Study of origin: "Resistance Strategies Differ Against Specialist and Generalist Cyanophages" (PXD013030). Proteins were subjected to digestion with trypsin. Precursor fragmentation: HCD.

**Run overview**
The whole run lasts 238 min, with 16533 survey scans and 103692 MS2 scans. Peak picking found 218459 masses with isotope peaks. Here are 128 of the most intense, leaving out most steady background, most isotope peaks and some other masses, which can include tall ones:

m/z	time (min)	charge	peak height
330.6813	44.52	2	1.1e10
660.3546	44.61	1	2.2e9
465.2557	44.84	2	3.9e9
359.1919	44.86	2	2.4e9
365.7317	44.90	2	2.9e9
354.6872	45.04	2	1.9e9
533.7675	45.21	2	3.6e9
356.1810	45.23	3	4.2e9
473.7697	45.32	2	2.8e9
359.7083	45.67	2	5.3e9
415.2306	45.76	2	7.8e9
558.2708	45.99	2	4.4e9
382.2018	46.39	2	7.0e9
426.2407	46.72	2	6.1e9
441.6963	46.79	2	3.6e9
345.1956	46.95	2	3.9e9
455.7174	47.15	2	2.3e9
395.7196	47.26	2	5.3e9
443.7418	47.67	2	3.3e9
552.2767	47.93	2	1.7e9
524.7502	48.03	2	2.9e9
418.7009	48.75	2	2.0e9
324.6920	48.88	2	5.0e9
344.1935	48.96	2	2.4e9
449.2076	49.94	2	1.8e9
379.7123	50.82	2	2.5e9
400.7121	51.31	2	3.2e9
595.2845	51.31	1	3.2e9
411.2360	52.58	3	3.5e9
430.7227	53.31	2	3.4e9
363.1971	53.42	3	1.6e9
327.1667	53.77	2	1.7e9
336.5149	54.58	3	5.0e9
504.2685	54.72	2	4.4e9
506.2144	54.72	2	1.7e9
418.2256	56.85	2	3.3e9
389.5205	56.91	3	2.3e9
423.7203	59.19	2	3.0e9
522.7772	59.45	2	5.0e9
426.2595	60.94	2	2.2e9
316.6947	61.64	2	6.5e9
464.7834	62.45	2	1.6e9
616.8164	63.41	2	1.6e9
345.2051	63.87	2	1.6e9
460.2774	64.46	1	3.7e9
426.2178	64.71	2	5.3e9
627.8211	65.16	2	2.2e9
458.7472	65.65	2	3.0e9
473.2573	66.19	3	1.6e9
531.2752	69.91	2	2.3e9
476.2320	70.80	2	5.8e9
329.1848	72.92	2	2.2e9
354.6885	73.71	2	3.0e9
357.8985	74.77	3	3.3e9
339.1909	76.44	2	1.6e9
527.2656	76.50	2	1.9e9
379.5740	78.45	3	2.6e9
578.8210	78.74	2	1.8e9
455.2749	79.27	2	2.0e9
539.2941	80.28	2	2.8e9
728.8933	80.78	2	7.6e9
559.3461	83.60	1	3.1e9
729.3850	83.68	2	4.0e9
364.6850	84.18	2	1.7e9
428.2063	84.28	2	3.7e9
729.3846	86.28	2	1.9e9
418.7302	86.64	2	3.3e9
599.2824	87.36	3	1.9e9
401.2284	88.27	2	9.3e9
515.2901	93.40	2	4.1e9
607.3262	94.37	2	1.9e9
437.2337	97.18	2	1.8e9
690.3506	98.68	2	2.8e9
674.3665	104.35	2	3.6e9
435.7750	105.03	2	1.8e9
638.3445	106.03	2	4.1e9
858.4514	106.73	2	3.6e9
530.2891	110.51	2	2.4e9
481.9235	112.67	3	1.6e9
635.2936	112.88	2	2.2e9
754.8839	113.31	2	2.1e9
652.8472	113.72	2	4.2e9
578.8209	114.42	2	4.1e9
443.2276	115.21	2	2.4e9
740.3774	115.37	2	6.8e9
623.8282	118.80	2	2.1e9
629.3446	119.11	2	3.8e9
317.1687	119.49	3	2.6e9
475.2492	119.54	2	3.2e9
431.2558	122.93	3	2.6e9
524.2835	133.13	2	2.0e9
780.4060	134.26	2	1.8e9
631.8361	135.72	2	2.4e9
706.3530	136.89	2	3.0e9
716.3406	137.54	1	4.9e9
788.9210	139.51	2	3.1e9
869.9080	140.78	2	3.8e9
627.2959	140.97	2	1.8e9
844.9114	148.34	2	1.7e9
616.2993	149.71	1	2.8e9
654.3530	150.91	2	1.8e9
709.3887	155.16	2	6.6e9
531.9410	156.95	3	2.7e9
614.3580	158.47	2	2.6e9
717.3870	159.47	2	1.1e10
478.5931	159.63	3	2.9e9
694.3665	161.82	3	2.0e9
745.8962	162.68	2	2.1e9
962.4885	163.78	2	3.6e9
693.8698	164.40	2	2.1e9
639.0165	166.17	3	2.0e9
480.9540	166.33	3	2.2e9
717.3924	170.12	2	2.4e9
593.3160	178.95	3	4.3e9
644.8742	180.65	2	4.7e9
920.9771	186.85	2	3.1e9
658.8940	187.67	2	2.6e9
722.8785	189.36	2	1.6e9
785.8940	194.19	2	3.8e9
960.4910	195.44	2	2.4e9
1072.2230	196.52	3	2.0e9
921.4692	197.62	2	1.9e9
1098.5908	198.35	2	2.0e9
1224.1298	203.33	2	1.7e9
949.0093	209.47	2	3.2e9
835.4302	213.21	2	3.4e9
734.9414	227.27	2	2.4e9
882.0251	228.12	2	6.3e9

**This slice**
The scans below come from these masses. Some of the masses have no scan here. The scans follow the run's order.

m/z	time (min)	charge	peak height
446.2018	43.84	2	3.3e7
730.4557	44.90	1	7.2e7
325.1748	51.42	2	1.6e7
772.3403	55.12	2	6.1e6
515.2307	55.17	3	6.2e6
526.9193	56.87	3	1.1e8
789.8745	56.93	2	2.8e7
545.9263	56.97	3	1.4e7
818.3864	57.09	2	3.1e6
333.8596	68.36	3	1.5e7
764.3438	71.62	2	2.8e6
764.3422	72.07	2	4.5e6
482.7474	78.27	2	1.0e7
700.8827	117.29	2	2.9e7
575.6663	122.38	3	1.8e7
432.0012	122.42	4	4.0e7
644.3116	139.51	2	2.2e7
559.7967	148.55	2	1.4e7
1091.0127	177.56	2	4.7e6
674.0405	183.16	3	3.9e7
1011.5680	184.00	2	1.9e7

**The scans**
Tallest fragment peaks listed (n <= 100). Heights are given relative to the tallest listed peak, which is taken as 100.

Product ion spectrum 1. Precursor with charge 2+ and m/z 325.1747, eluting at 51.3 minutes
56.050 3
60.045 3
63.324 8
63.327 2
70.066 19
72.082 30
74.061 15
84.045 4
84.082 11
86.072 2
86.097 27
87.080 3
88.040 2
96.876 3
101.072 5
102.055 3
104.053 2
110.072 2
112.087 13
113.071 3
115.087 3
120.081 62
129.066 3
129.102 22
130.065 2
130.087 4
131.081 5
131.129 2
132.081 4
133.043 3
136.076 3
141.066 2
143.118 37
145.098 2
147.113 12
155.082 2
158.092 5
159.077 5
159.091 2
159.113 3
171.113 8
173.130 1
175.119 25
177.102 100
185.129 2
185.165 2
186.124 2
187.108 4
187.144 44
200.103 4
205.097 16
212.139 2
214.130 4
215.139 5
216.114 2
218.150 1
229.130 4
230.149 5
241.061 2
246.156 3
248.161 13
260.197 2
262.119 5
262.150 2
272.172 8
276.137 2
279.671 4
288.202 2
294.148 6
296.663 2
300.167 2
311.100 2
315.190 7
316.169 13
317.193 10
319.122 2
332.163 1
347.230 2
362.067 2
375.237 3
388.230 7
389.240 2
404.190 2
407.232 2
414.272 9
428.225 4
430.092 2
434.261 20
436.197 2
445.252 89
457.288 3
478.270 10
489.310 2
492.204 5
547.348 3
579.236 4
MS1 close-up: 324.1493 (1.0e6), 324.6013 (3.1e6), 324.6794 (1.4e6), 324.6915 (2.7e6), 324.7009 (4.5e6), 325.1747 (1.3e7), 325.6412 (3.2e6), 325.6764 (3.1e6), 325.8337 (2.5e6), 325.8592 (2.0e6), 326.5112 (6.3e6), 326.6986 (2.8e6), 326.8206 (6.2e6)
Peak annotations: 175.119 = y1 +R, 246.156 = y2 +A, 317.193 = y3 +A, 388.230 = y4 +A, 445.252 = y5 +G, 296.663 = y6++ +F, 205.097 = b2 +GF, 262.119 = b3 +G, 404.190 = b5 +AA, 158.092 = y1-NH3, 229.130 = y2-NH3, 300.167 = y3-NH3, 428.225 = y5-NH3, 177.102 = a2, 316.169 = p-H2O++, 101.072 = int GA-CO, 129.066 = int GA, 200.103 = int GAA, 276.137 = int FGA, 112.087 = immonium R-NH3, 120.081 = immonium F
Sequences that fit:
- GFGAAAR | 99%

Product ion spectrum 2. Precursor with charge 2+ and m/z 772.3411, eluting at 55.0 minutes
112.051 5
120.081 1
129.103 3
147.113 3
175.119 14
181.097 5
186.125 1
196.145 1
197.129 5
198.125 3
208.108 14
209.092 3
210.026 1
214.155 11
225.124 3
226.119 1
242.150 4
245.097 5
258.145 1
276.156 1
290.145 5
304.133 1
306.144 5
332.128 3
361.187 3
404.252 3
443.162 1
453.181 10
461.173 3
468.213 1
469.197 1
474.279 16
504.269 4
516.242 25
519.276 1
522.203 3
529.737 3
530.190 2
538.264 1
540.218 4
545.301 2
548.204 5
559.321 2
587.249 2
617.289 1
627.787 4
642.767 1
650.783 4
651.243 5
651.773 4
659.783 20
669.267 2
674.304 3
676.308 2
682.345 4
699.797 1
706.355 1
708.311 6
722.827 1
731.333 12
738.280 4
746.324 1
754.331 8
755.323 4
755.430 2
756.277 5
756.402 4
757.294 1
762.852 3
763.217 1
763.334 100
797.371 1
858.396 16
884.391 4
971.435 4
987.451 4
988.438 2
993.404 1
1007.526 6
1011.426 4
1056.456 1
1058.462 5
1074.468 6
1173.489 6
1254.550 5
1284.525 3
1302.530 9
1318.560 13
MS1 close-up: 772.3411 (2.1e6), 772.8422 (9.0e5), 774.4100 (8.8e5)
Peak annotations: 175.119 = y1 +R, 290.145 = y2 +D, 516.242 = y4 +PE, 617.289 = y5 +T, 858.396 = y8 +SPG, 1074.468 = y10 +SE, 1318.560 = y12 +PM[+15.9949], 659.783 = y12++, 708.311 = y13++ +P, 226.119 = b2 +QP, 754.331 = y7-NH3, 1056.456 = y10-H2O, 627.787 = y12-CH4SO++, 650.783 = y12-H2O++, 676.308 = y13-CH4SO++, 699.797 = y13-NH3++, 208.108 = b2-H2O, 209.092 = b2-NH3, 306.144 = b3-NH3, 453.181 = b4-NH3, 540.218 = b5-NH3, 198.125 = a2, 763.334 = p-H2O++, 245.097 = int PM[+15.9949], 332.128 = int PM[+15.9949]S, 461.173 = int PM[+15.9949]SE, 548.204 = int PM[+15.9949]SES
Sequences that fit:
- QPPM[+15.9949]SESPGTPEDR | 99%

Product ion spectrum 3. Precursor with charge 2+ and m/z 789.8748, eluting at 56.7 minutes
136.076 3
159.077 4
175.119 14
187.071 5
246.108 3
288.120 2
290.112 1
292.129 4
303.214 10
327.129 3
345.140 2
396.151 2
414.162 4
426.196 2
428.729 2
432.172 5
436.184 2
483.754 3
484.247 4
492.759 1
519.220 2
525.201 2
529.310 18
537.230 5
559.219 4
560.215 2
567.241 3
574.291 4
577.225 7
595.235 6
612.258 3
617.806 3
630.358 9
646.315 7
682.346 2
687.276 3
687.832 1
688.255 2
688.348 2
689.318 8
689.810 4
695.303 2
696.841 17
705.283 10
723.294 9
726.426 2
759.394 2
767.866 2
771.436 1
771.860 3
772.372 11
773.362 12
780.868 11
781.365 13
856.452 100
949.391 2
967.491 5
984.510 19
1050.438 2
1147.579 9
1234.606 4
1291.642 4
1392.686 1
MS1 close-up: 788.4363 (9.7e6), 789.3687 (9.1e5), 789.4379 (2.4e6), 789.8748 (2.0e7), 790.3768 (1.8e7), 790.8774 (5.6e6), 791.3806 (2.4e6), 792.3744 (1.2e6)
Peak annotations: 175.119 = y1 +R, 303.214 = y2 +K, 529.310 = y4 +PE, 630.358 = y5 +T, 759.394 = y6 +E, 856.452 = y7 +P, 428.729 = y7++, 984.510 = y8 +Q, 492.759 = y8++, 1147.579 = y9 +Y, 574.291 = y9++, 1234.606 = y10 +S, 617.806 = y10++, 646.315 = y11++ +G, 1392.686 = y12 +T, 696.841 = y12++, 187.071 = b2 +GE, 288.120 = b3 +T, 345.140 = b4 +G, 432.172 = b5 +S, 595.235 = b6 +Y, 723.294 = b7 +Q, 949.391 = b9 +PE, 1050.438 = b10 +T, 967.491 = y8-NH3, 483.754 = y8-H2O++, 484.247 = y8-NH3++, 687.832 = y12-H2O++, 327.129 = b4-H2O, 414.162 = b5-H2O, 577.225 = b6-H2O, 705.283 = b7-H2O, 159.077 = a2, 567.241 = a6, 695.303 = a7, 780.868 = p-H2O++, 781.365 = p-NH3++, 246.108 = int TGS, 292.129 = int YQ, 436.184 = int GSYQ, 136.076 = immonium Y
Sequences that fit:
- GETGSYQPETPEKR | 99%

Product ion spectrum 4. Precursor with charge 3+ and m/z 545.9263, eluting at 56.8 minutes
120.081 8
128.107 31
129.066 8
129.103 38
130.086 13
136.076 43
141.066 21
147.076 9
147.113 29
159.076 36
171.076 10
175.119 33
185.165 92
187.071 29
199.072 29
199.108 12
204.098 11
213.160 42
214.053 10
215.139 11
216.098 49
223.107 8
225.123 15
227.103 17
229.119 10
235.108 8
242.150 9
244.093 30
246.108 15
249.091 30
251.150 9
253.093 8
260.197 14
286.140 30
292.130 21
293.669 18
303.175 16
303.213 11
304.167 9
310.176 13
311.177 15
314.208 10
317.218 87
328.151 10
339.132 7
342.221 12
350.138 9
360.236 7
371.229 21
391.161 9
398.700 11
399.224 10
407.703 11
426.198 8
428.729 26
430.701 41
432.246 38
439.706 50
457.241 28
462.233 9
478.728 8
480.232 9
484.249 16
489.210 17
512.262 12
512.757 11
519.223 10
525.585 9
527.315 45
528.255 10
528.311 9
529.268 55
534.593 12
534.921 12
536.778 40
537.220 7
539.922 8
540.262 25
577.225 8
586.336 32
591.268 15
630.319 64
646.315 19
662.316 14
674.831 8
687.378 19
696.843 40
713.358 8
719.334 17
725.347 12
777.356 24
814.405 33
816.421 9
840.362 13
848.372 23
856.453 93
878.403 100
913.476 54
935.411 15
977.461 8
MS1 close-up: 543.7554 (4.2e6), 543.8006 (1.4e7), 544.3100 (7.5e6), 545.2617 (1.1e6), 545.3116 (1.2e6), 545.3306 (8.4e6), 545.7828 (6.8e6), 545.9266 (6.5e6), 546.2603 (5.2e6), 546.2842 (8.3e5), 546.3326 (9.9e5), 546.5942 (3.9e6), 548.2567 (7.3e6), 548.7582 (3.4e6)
Relative to scan 3, this peptide measures about 57.02 Da heavier. The peaks in common include that scan's b2 and y1. Shifted by that mass: scan 3's y2 to 360.236, y4 to 586.336, y5 to 687.378, y6 to 816.421, y7 to 913.476.
Peak annotations: 175.119 = y1 +R, 360.236 = y2 +K[+57.0215], 586.336 = y4 +PE, 293.669 = y4++, 687.378 = y5 +T, 816.421 = y6 +E, 913.476 = y7 +P, 457.241 = y7++, 646.315 = y10++ +SYQ, 674.831 = y11++ +G, 725.347 = y12++ +T, 187.071 = b2 +GE, 512.262 = y8-H2O++, 512.757 = y8-NH3++, 577.225 = b6-H2O, 159.076 = a2, 539.922 = p-H2O+++, 136.076 = immonium Y
Sequences that fit:
- GETGSYQPETPEK[+57.0215]R | 60%
- GETGSYQPETPE[+57.0215]KR | 15%

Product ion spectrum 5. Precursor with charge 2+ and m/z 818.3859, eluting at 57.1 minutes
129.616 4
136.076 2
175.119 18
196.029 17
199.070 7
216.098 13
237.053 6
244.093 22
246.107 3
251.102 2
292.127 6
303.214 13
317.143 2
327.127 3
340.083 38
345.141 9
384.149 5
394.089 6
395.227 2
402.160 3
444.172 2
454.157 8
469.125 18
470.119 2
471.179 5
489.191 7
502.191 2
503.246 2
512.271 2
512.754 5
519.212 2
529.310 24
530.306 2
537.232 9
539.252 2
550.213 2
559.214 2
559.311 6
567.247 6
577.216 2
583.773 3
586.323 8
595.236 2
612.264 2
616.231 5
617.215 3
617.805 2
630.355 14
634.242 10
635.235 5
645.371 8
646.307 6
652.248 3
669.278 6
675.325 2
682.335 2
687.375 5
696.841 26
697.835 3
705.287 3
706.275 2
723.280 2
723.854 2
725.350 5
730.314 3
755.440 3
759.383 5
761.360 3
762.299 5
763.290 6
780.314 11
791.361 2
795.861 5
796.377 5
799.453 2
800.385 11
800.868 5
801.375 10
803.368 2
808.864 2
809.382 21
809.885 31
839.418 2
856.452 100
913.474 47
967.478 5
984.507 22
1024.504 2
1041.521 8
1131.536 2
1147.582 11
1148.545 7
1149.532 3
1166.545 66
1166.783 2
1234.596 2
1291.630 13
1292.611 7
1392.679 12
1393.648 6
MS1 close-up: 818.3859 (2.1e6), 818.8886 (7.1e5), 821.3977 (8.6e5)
Relative to scan 3, this peptide measures about 57.02 Da heavier. Shared peaks include that scan's y7, y8, y9, y10, y10++, y11++, y12 and y12++. Moved by the same mass: that scan's b2 to 244.093, b3 to 345.141, b4 to 402.160, b5 to 489.191, b6 to 652.248.
Peak annotations: 175.119 = y1 +R, 303.214 = y2 +K, 529.310 = y4 +PE, 630.355 = y5 +T, 856.452 = y7 +PE, 984.507 = y8 +Q, 1147.582 = y9 +Y, 1234.596 = y10 +S, 617.805 = y10++, 1291.630 = y11 +G, 646.307 = y11++, 1392.679 = y12 +T, 696.841 = y12++, 761.360 = y13++ +E, 244.093 = b2 +[+57.0215]-GE, 345.141 = b3 +T, 402.160 = b4 +G, 489.191 = b5 +S, 652.248 = b6 +Y, 780.314 = b7 +Q, 839.418 = y7-NH3, 967.478 = y8-NH3, 327.127 = b3-H2O, 384.149 = b4-H2O, 471.179 = b5-H2O, 634.242 = b6-H2O, 762.299 = b7-H2O, 763.290 = b7-NH3, 216.098 = a2, 317.143 = a3, 809.382 = p-H2O++, 246.107 = int TGS, 251.102 = int SY, 292.127 = int YQ, 682.335 = int PETPEK, 136.076 = immonium Y, 809.885 = p-H2O++ M+1
Sequences that fit:
- [+57.0215]-GETGSYQPETPEKR | 60%
- GE[+57.0215]TGSYQPETPEKR | 15%

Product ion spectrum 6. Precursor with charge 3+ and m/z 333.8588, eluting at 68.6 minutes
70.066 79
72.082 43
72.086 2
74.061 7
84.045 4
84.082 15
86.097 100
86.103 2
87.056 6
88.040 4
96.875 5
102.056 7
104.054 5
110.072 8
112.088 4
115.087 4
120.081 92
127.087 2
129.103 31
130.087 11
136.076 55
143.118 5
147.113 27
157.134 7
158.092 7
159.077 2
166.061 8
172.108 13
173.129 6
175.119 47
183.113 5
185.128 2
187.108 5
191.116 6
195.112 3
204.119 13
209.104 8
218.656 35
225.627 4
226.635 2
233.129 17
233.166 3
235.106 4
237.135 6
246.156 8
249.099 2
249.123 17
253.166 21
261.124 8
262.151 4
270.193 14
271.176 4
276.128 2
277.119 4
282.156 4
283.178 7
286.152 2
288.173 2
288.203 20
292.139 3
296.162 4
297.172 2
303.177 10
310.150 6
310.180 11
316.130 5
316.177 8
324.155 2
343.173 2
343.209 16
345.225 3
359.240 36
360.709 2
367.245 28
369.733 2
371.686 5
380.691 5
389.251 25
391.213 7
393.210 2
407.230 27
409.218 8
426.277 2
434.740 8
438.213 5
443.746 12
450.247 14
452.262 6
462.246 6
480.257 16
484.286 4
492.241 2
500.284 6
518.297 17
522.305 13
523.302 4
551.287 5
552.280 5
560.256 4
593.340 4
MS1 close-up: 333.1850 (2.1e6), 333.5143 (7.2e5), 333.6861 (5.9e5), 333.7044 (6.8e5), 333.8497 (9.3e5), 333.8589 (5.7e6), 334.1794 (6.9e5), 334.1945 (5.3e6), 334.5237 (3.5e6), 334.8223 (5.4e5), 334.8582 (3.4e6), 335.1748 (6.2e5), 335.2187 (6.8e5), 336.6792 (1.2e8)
Peak annotations: no assignments
Sequences that fit: unknown

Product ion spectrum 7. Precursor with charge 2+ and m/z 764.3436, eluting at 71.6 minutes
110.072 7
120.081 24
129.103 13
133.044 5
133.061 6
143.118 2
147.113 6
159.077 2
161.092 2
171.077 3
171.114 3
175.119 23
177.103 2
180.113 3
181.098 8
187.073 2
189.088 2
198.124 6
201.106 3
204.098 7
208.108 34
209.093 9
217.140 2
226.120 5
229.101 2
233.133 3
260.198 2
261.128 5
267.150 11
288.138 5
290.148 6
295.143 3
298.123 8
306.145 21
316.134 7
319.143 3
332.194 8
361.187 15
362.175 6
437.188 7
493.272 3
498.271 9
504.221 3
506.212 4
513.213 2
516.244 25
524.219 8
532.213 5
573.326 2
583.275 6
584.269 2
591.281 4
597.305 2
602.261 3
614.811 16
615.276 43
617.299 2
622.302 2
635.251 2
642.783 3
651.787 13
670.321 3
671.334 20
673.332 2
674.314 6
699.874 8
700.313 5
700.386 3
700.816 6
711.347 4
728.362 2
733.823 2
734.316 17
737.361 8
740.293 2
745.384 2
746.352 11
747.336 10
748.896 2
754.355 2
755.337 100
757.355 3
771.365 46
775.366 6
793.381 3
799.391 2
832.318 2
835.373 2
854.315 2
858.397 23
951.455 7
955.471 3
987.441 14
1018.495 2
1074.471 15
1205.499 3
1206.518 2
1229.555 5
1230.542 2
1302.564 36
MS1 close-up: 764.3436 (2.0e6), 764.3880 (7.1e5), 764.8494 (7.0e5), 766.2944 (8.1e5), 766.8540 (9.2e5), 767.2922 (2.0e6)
Relative to scan 2, this peptide measures about 15.99 Da lighter. The peaks in common include that scan's b2, y1, y2, y4, y8 and y10. Moved by the same mass, divided by the ion's charge: that scan's y12 to 1302.564, y12++ to 651.787, y13++ to 700.313.
Peak annotations: 175.119 = y1 +R, 290.148 = y2 +D, 516.244 = y4 +PE, 674.314 = y6 +GT, 771.365 = y7 +P, 858.397 = y8 +S, 987.441 = y9 +E, 1074.471 = y10 +S, 1302.564 = y12 +PM, 651.787 = y12++, 700.313 = y13++ +P, 226.120 = b2 +QP, 642.783 = y12-H2O++, 208.108 = b2-H2O, 209.093 = b2-NH3, 306.145 = b3-NH3, 437.188 = b4-NH3, 524.219 = b5-NH3, 740.293 = b7-NH3, 198.124 = a2, 755.337 = p-H2O++, 159.077 = int GT, 201.106 = int PM-CO, 229.101 = int PM, 298.123 = int PMS-H2O, 316.134 = int PMS, 700.816 = y13++ M+1
Sequences that fit:
- QPPMSESPGTPEDR | 99%

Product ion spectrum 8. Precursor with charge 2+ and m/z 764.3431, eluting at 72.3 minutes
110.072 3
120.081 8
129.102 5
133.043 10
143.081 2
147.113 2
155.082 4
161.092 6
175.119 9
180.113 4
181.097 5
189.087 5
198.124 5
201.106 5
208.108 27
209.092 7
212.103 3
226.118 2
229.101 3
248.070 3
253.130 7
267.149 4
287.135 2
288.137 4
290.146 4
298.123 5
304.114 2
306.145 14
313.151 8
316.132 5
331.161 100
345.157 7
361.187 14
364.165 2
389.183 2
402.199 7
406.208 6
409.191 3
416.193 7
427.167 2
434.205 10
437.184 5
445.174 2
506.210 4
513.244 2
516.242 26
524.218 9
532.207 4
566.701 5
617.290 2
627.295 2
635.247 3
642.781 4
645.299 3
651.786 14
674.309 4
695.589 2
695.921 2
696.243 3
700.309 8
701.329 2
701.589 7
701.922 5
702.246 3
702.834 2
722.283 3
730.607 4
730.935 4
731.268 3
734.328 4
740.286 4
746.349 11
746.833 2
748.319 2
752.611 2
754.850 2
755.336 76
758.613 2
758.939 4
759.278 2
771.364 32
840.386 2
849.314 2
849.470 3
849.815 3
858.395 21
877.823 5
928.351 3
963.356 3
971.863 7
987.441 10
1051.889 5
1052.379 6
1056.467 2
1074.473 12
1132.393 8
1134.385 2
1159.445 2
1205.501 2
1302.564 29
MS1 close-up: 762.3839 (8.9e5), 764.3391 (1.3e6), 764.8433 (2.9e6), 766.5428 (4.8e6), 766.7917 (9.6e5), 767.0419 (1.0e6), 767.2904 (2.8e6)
The same precursor as scan 7. Shared peaks include that scan's y6, y7, y8, y9, y10, y12, y12++ and y13++.
Peak annotations: 175.119 = y1 +R, 290.146 = y2 +D, 516.242 = y4 +PE, 617.290 = y5 +T, 674.309 = y6 +G, 771.364 = y7 +P, 858.395 = y8 +S, 987.441 = y9 +E, 1074.473 = y10 +S, 1205.501 = y11 +M, 1302.564 = y12 +P, 651.786 = y12++, 700.309 = y13++ +P, 226.118 = b2 +QP, 840.386 = y8-H2O, 1056.467 = y10-H2O, 642.781 = y12-H2O++, 208.108 = b2-H2O, 209.092 = b2-NH3, 306.145 = b3-NH3, 437.184 = b4-NH3, 524.218 = b5-NH3, 740.286 = b7-NH3, 198.124 = a2, 755.336 = p-H2O++, 155.082 = int PG, 201.106 = int PM-CO, 229.101 = int PM, 298.123 = int PMS-H2O, 304.114 = int SES, 316.132 = int PMS, 445.174 = int PMSE, 532.207 = int PMSES
Sequences that fit:
- QPPMSESPGTPEDR | 99%

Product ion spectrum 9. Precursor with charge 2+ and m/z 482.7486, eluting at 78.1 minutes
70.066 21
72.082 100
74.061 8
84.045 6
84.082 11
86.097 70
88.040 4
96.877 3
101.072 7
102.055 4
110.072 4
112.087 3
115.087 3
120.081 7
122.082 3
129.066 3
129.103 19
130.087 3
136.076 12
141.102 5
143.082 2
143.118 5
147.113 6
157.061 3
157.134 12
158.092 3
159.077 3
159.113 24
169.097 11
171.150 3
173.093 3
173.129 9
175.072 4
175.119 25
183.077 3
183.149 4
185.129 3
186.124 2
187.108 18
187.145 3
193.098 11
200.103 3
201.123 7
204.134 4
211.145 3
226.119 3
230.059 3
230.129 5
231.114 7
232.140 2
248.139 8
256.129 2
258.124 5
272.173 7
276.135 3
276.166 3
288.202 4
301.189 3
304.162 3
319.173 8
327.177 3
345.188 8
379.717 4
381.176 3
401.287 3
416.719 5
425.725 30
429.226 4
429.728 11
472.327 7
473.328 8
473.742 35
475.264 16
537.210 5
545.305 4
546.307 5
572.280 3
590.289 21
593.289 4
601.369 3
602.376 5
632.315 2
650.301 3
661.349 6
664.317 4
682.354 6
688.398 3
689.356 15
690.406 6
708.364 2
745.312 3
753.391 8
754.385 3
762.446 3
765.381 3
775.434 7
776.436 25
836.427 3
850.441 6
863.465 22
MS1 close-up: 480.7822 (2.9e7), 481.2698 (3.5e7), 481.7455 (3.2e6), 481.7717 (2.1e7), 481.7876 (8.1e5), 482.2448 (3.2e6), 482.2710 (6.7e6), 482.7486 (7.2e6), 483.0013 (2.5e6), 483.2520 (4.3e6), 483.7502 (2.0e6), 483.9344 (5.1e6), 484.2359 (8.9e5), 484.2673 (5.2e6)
Peak annotations: 175.119 = y1 +R, 232.140 = y2 +G, 319.173 = y3 +S, 475.264 = y5 +GV, 590.289 = y6 +D, 689.356 = y7 +V, 345.188 = y7++, 836.427 = y8 +F, 276.135 = b2 +QF, 158.092 = y1-NH3, 572.280 = y6-H2O, 258.124 = b2-H2O, 101.072 = a1, 248.139 = a2, 473.742 = p-H2O++, 72.082 = immonium V, 84.045 = immonium Q-NH3, 88.040 = immonium D, 112.087 = immonium R-NH3, 120.081 = immonium F
Sequences that fit:
- QFVDGVSGR | 99%
Likely interfering peptide: VSSSEALIR [z=2] - 187.108 = b2, 288.202 = y2, 401.287 = y3, 472.327 = y4, 601.369 = y5, 688.398 = y6, 775.434 = y7

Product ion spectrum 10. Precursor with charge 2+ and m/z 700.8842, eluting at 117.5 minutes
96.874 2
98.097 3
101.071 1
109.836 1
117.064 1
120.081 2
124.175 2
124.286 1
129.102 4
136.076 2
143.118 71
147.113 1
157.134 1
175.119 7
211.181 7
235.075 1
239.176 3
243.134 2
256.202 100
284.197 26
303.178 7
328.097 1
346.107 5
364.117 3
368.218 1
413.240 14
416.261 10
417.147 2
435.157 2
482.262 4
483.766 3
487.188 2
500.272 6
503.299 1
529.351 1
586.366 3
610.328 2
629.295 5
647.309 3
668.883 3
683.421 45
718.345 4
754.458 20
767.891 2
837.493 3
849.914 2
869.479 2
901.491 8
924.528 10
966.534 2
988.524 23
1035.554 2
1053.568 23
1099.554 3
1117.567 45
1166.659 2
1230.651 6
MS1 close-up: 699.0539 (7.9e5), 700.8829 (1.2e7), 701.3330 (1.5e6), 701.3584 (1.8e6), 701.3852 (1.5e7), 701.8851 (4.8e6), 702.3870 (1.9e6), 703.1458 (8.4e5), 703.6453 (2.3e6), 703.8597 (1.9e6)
Peak annotations: 175.119 = y1 +R, 303.178 = y2 +Q, 416.261 = y3 +I, 529.351 = y4 +I, 586.366 = y5 +G, 683.421 = y6 +P, 754.458 = y7 +A, 901.491 = y8 +M[+15.9949], 988.524 = y9 +S, 1117.567 = y10 +E, 1230.651 = y11 +I, 284.197 = b2 +[+57.0215]-LI, 413.240 = b3 +E, 500.272 = b4 +S, 647.309 = b5 +M[+15.9949], 718.345 = b6 +A, 837.493 = y8-CH4SO, 924.528 = y9-CH4SO, 1053.568 = y10-CH4SO, 1099.554 = y10-H2O, 1166.659 = y11-CH4SO, 482.262 = b4-H2O, 629.295 = b5-H2O, 143.118 = a1, 256.202 = a2, 668.883 = p-CH4SO++, 235.075 = int SM[+15.9949], 243.134 = int IE, 346.107 = int ESM[+15.9949]-H2O, 364.117 = int ESM[+15.9949], 435.157 = int ESM[+15.9949]A, 101.071 = immonium Q
Sequences that fit:
- [+57.0215]-LIESM[+15.9949]APGIIQR | 85%

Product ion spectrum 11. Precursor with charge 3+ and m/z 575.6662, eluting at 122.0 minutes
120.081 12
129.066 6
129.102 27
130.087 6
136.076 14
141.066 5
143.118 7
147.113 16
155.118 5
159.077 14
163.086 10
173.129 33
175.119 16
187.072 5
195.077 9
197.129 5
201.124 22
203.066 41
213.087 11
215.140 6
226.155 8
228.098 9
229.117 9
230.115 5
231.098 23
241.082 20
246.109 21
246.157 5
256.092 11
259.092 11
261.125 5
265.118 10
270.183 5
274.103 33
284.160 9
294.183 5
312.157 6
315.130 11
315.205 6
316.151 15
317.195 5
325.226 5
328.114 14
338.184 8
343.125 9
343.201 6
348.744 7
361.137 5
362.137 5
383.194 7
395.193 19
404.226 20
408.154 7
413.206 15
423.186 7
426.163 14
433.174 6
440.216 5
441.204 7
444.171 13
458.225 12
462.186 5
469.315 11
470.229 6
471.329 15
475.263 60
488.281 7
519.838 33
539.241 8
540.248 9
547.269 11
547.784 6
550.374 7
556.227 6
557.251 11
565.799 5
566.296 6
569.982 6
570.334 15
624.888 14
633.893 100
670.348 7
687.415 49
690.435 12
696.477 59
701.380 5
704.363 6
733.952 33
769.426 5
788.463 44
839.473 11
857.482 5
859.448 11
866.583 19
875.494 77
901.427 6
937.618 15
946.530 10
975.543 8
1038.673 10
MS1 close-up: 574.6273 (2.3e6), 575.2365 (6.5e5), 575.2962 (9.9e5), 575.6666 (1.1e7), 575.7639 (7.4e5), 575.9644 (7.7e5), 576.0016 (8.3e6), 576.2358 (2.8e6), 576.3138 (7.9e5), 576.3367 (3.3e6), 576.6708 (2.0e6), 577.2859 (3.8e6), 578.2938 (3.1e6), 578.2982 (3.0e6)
Peak annotations: 147.113 = y1 +K, 471.329 = y4 +PVK, 696.477 = y6 +PK, 348.744 = y6++, 866.583 = y8 +GI, 937.618 = y9 +A, 469.315 = y9++, 1038.673 = y10 +T, 519.838 = y10++, 633.893 = y12++ +DL, 690.435 = y13++ +I, 733.952 = y14++ +S, 259.092 = b2 +EE, 129.102 = y1-H2O, 130.087 = y1-NH3, 624.888 = y12-H2O++, 241.082 = b2-H2O, 328.114 = b3-H2O, 556.227 = b5-H2O, 231.098 = a2, 230.115 = int TAG, 316.151 = int SID, 325.226 = int KPV, 550.374 = int PKPVK
Sequences that fit:
- EESIDLTAGIPKPVKK | 99%

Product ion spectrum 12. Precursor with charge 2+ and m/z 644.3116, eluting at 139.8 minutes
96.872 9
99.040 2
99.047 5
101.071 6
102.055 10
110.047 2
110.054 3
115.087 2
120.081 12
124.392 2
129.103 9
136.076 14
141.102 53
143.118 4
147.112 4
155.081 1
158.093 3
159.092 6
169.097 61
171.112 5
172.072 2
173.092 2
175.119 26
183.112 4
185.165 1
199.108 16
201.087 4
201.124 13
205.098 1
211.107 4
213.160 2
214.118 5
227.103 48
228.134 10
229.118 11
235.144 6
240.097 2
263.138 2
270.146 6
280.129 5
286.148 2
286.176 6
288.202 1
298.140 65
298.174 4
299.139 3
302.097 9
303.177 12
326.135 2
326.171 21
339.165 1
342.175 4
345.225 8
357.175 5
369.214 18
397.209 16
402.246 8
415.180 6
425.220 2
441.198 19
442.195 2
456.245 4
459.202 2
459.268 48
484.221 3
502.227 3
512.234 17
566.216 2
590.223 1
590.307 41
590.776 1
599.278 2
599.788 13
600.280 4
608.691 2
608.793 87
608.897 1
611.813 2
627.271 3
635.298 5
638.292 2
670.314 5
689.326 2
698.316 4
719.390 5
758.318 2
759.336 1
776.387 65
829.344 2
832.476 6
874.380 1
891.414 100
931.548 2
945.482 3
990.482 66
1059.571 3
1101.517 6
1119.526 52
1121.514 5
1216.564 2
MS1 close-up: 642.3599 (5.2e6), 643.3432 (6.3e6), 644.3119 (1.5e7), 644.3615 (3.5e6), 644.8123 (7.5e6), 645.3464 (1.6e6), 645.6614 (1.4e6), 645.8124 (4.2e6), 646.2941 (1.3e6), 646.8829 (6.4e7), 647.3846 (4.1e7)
Peak annotations: 175.119 = y1 +R, 303.177 = y2 +Q, 402.246 = y3 +V, 459.268 = y4 +G, 590.307 = y5 +M, 776.387 = y6 +W, 891.414 = y7 +D, 990.482 = y8 +V, 1119.526 = y9 +E, 608.793 = y10++ +P, 169.097 = b2 +AP, 298.140 = b3 +E, 397.209 = b4 +V, 512.234 = b5 +D, 698.316 = b6 +W, 158.093 = y1-NH3, 286.148 = y2-NH3, 874.380 = y7-NH3, 1101.517 = y9-H2O, 599.788 = y10-H2O++, 600.280 = y10-NH3++, 280.129 = b3-H2O, 141.102 = a2, 270.146 = a3, 369.214 = a4, 199.108 = int PE-CO, 201.124 = int EV-CO, 211.107 = int EV-H2O, 227.103 = int PE, 228.134 = int VQ, 229.118 = int EV, 326.171 = int PEV, 441.198 = int PEVD, 758.318 = int PEVDWM, 101.071 = immonium Q, 102.055 = immonium E, 159.092 = immonium W
Sequences that fit:
- APEVDWMGVQR | 99%

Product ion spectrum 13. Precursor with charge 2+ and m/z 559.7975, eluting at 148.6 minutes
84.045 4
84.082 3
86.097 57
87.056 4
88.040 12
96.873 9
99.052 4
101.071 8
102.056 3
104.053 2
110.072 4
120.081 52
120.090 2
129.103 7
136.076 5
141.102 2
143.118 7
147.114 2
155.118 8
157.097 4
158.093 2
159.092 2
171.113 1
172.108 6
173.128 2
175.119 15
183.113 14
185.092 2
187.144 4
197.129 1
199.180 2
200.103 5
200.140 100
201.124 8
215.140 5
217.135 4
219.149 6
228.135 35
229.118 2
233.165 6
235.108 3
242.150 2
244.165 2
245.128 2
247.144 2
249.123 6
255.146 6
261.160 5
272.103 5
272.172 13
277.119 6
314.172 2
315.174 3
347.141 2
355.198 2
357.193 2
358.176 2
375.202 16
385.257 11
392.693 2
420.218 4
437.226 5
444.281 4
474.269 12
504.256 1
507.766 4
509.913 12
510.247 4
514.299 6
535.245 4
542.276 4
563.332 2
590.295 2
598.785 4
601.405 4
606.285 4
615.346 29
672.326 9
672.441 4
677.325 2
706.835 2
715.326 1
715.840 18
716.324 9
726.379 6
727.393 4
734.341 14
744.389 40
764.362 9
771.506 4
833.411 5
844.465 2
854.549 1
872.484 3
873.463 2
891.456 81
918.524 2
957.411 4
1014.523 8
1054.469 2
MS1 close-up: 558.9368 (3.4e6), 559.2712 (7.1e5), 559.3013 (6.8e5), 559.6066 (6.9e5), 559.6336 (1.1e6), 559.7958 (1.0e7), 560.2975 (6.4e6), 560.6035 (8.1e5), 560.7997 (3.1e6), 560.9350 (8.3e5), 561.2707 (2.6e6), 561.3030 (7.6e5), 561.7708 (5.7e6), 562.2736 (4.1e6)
Peak annotations: 175.119 = y1 +R, 272.172 = y2 +P, 385.257 = y3 +L, 514.299 = y4 +E, 615.346 = y5 +T, 744.389 = y6 +E, 891.456 = y7 +F, 228.135 = b2 +NL, 375.202 = b3 +F, 734.341 = b6 +ETE, 158.093 = y1-NH3, 255.146 = y2-NH3, 726.379 = y6-H2O, 437.226 = y7-H2O++, 357.193 = b3-H2O, 358.176 = b3-NH3, 716.324 = b6-H2O, 87.056 = a1, 200.140 = a2, 233.165 = int LF-CO, 249.123 = int FE-CO, 261.160 = int LF, 277.119 = int FE, 84.045 = immonium E-H2O, 86.097 = immonium L/I, 102.056 = immonium E, 120.081 = immonium F
Sequences that fit:
- NLFETELPR | 99%

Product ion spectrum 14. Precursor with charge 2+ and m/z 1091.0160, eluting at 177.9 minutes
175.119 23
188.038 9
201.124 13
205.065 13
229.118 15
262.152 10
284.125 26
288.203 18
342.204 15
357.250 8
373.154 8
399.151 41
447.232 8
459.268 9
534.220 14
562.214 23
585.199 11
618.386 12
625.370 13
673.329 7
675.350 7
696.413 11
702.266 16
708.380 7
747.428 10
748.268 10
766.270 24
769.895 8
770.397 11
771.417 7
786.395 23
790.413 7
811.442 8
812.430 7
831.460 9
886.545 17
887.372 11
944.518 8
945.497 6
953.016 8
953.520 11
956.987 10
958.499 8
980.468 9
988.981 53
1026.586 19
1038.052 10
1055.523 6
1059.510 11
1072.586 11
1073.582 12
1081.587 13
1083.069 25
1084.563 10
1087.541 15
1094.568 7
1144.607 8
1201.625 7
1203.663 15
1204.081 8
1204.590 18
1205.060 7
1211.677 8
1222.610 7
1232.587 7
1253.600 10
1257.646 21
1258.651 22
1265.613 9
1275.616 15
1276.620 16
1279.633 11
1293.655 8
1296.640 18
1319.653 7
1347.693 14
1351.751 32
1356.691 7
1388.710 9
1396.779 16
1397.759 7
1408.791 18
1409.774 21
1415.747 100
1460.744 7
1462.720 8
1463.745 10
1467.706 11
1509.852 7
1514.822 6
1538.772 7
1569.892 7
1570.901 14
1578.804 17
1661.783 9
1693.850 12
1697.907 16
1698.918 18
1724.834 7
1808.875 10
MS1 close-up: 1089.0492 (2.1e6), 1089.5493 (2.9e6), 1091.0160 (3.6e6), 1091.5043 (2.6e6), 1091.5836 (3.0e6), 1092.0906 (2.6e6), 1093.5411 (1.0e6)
Peak annotations: 618.386 = y6, 747.428 = y7 +E, 1203.663 = y11, 1415.747 = y13 +PD, 708.380 = y13++, 1578.804 = y14 +Y, 1693.850 = y15 +D, 1808.875 = y16 +D, 988.981 = y18++ +PA, 205.065 = b2 +GM[+15.9949], 373.154 = b4 +PA, 766.270 = b7 +DDY, 1026.586 = y10-CH4SO, 1072.586 = y10-H2O, 1351.751 = y13-CH4SO, 1397.759 = y13-H2O, 1514.822 = y14-CH4SO, 956.987 = y18-CH4SO++, 980.468 = y18-NH3++, 585.199 = b6-H2O, 748.268 = b7-H2O, 284.125 = int PAD, 399.151 = int PADD, 562.214 = int PADDY, 1073.582 = y10-H2O M+1
Sequences that fit:
- GM[+15.9949]PADDYPDLPM[+15.9949]VESGLTLK | 90%

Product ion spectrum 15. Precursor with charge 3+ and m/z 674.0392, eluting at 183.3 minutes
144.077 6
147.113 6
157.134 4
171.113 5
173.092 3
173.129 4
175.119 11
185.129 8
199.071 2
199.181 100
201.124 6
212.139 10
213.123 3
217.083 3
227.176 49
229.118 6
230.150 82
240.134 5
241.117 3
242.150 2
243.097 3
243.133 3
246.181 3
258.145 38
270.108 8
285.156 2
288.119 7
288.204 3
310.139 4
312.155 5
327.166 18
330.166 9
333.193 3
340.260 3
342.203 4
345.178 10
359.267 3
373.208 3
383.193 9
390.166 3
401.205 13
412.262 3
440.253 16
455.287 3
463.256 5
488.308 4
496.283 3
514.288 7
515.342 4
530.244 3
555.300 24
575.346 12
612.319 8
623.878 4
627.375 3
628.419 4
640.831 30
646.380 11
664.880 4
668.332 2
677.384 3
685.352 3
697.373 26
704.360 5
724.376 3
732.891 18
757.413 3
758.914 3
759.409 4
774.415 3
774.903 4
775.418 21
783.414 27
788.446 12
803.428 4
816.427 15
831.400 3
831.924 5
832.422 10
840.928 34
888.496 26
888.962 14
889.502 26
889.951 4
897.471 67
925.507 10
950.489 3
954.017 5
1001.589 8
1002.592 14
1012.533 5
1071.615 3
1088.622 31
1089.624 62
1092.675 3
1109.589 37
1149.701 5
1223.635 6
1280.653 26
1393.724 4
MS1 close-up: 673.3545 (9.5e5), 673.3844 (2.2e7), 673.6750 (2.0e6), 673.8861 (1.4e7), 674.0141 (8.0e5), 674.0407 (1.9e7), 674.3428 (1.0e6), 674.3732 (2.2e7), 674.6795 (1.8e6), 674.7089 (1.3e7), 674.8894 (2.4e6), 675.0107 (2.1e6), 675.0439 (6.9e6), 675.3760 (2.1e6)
Peak annotations: 175.119 = y1 +R, 288.204 = y2 +L, 628.419 = y5 +LNL, 788.446 = y6 +C[+57.0215], 925.507 = y7 +H, 463.256 = y7++, 1012.533 = y8 +S, 1109.589 = y9 +P, 555.300 = y9++, 1223.635 = y10 +N, 612.319 = y10++, 1280.653 = y11 +G, 640.831 = y11++, 697.373 = y12++ +I, 732.891 = y13++ +A, 783.414 = y14++ +T, 840.928 = y15++ +D, 897.471 = y16++ +L, 954.017 = y17++ +I, 227.176 = b2 +LI, 340.260 = b3 +L, 455.287 = b4 +D, 627.375 = b6 +TA, 724.376 = y13-NH3++, 774.415 = y14-H2O++, 774.903 = y14-NH3++, 831.924 = y15-H2O++, 832.422 = y15-NH3++, 888.962 = y16-NH3++, 199.181 = a2, 157.134 = int AI-CO, 171.113 = int IG, 173.092 = int TA, 185.129 = int AI, 199.071 = int DT-H2O, 201.124 = int LD-CO, 217.083 = int DT, 229.118 = int LD, 242.150 = int AIG, 270.108 = int DTA-H2O, 285.156 = int IGN, 288.119 = int DTA, 312.155 = int LDT-H2O, 330.166 = int LDT, 342.203 = int ILD, 401.205 = int LDTA
Sequences that fit:
- LILDTAIGNPSHC[+57.0215]LNLLR | 99%

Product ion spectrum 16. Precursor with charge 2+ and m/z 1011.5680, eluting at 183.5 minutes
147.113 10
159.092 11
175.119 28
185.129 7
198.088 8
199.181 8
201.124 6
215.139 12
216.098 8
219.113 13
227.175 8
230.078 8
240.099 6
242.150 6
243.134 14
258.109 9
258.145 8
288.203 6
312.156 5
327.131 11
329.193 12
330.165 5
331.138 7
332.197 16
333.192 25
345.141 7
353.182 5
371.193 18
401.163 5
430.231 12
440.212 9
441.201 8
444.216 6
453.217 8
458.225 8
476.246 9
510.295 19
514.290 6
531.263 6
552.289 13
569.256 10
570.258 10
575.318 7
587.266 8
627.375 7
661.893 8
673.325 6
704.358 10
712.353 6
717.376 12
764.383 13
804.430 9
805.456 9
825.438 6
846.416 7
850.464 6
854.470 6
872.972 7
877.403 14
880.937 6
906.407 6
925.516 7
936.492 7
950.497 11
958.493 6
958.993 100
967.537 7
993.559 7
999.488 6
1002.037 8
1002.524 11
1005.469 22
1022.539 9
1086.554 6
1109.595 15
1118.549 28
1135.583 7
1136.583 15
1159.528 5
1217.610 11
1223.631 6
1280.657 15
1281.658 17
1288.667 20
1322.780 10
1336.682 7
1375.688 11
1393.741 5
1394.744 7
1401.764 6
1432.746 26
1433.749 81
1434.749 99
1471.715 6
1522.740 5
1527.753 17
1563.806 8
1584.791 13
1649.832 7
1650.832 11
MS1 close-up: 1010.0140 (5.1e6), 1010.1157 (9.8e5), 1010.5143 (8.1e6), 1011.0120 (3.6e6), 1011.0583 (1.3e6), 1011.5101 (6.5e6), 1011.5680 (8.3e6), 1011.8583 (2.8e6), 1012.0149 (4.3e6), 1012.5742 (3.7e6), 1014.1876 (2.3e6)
Peak annotations: 175.119 = y1 +R, 288.203 = y2 +L, 925.516 = y7, 1109.595 = y9 +PS, 1223.631 = y10 +N, 1280.657 = y11 +G, 1393.741 = y12 +I, 227.175 = b2 +LI, 627.375 = b6, 1375.688 = b13-NH3, 199.181 = a2, 1002.037 = p-NH3++, 1281.658 = y11 M+1, 1394.744 = y12 M+1
Sequences that fit:
- LILDTAIGNPSHC[+57.0215]LNLLR as its M+2 isotope | 85%

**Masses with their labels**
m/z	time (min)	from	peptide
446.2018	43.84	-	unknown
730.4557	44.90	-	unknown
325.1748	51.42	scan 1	GFGAAAR
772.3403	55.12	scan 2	QPPM[+15.9949]SESPGTPEDR
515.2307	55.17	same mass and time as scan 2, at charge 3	QPPM[+15.9949]SESPGTPEDR
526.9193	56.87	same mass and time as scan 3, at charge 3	GETGSYQPETPEKR
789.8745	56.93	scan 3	GETGSYQPETPEKR
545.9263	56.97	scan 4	GETGSYQPETPEK[+57.0215]R (uncertain)
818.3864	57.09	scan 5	[+57.0215]-GETGSYQPETPEKR (uncertain)
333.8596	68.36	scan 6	unknown
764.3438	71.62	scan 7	QPPMSESPGTPEDR
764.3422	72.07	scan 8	QPPMSESPGTPEDR
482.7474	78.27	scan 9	QFVDGVSGR
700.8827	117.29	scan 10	[+57.0215]-LIESM[+15.9949]APGIIQR
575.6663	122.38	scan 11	EESIDLTAGIPKPVKK
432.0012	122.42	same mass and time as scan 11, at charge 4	EESIDLTAGIPKPVKK
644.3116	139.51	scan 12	APEVDWMGVQR
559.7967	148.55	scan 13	NLFETELPR
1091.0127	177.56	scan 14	GM[+15.9949]PADDYPDLPM[+15.9949]VESGLTLK
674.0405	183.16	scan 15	LILDTAIGNPSHC[+57.0215]LNLLR
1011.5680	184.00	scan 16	LILDTAIGNPSHC[+57.0215]LNLLR as its M+2 isotope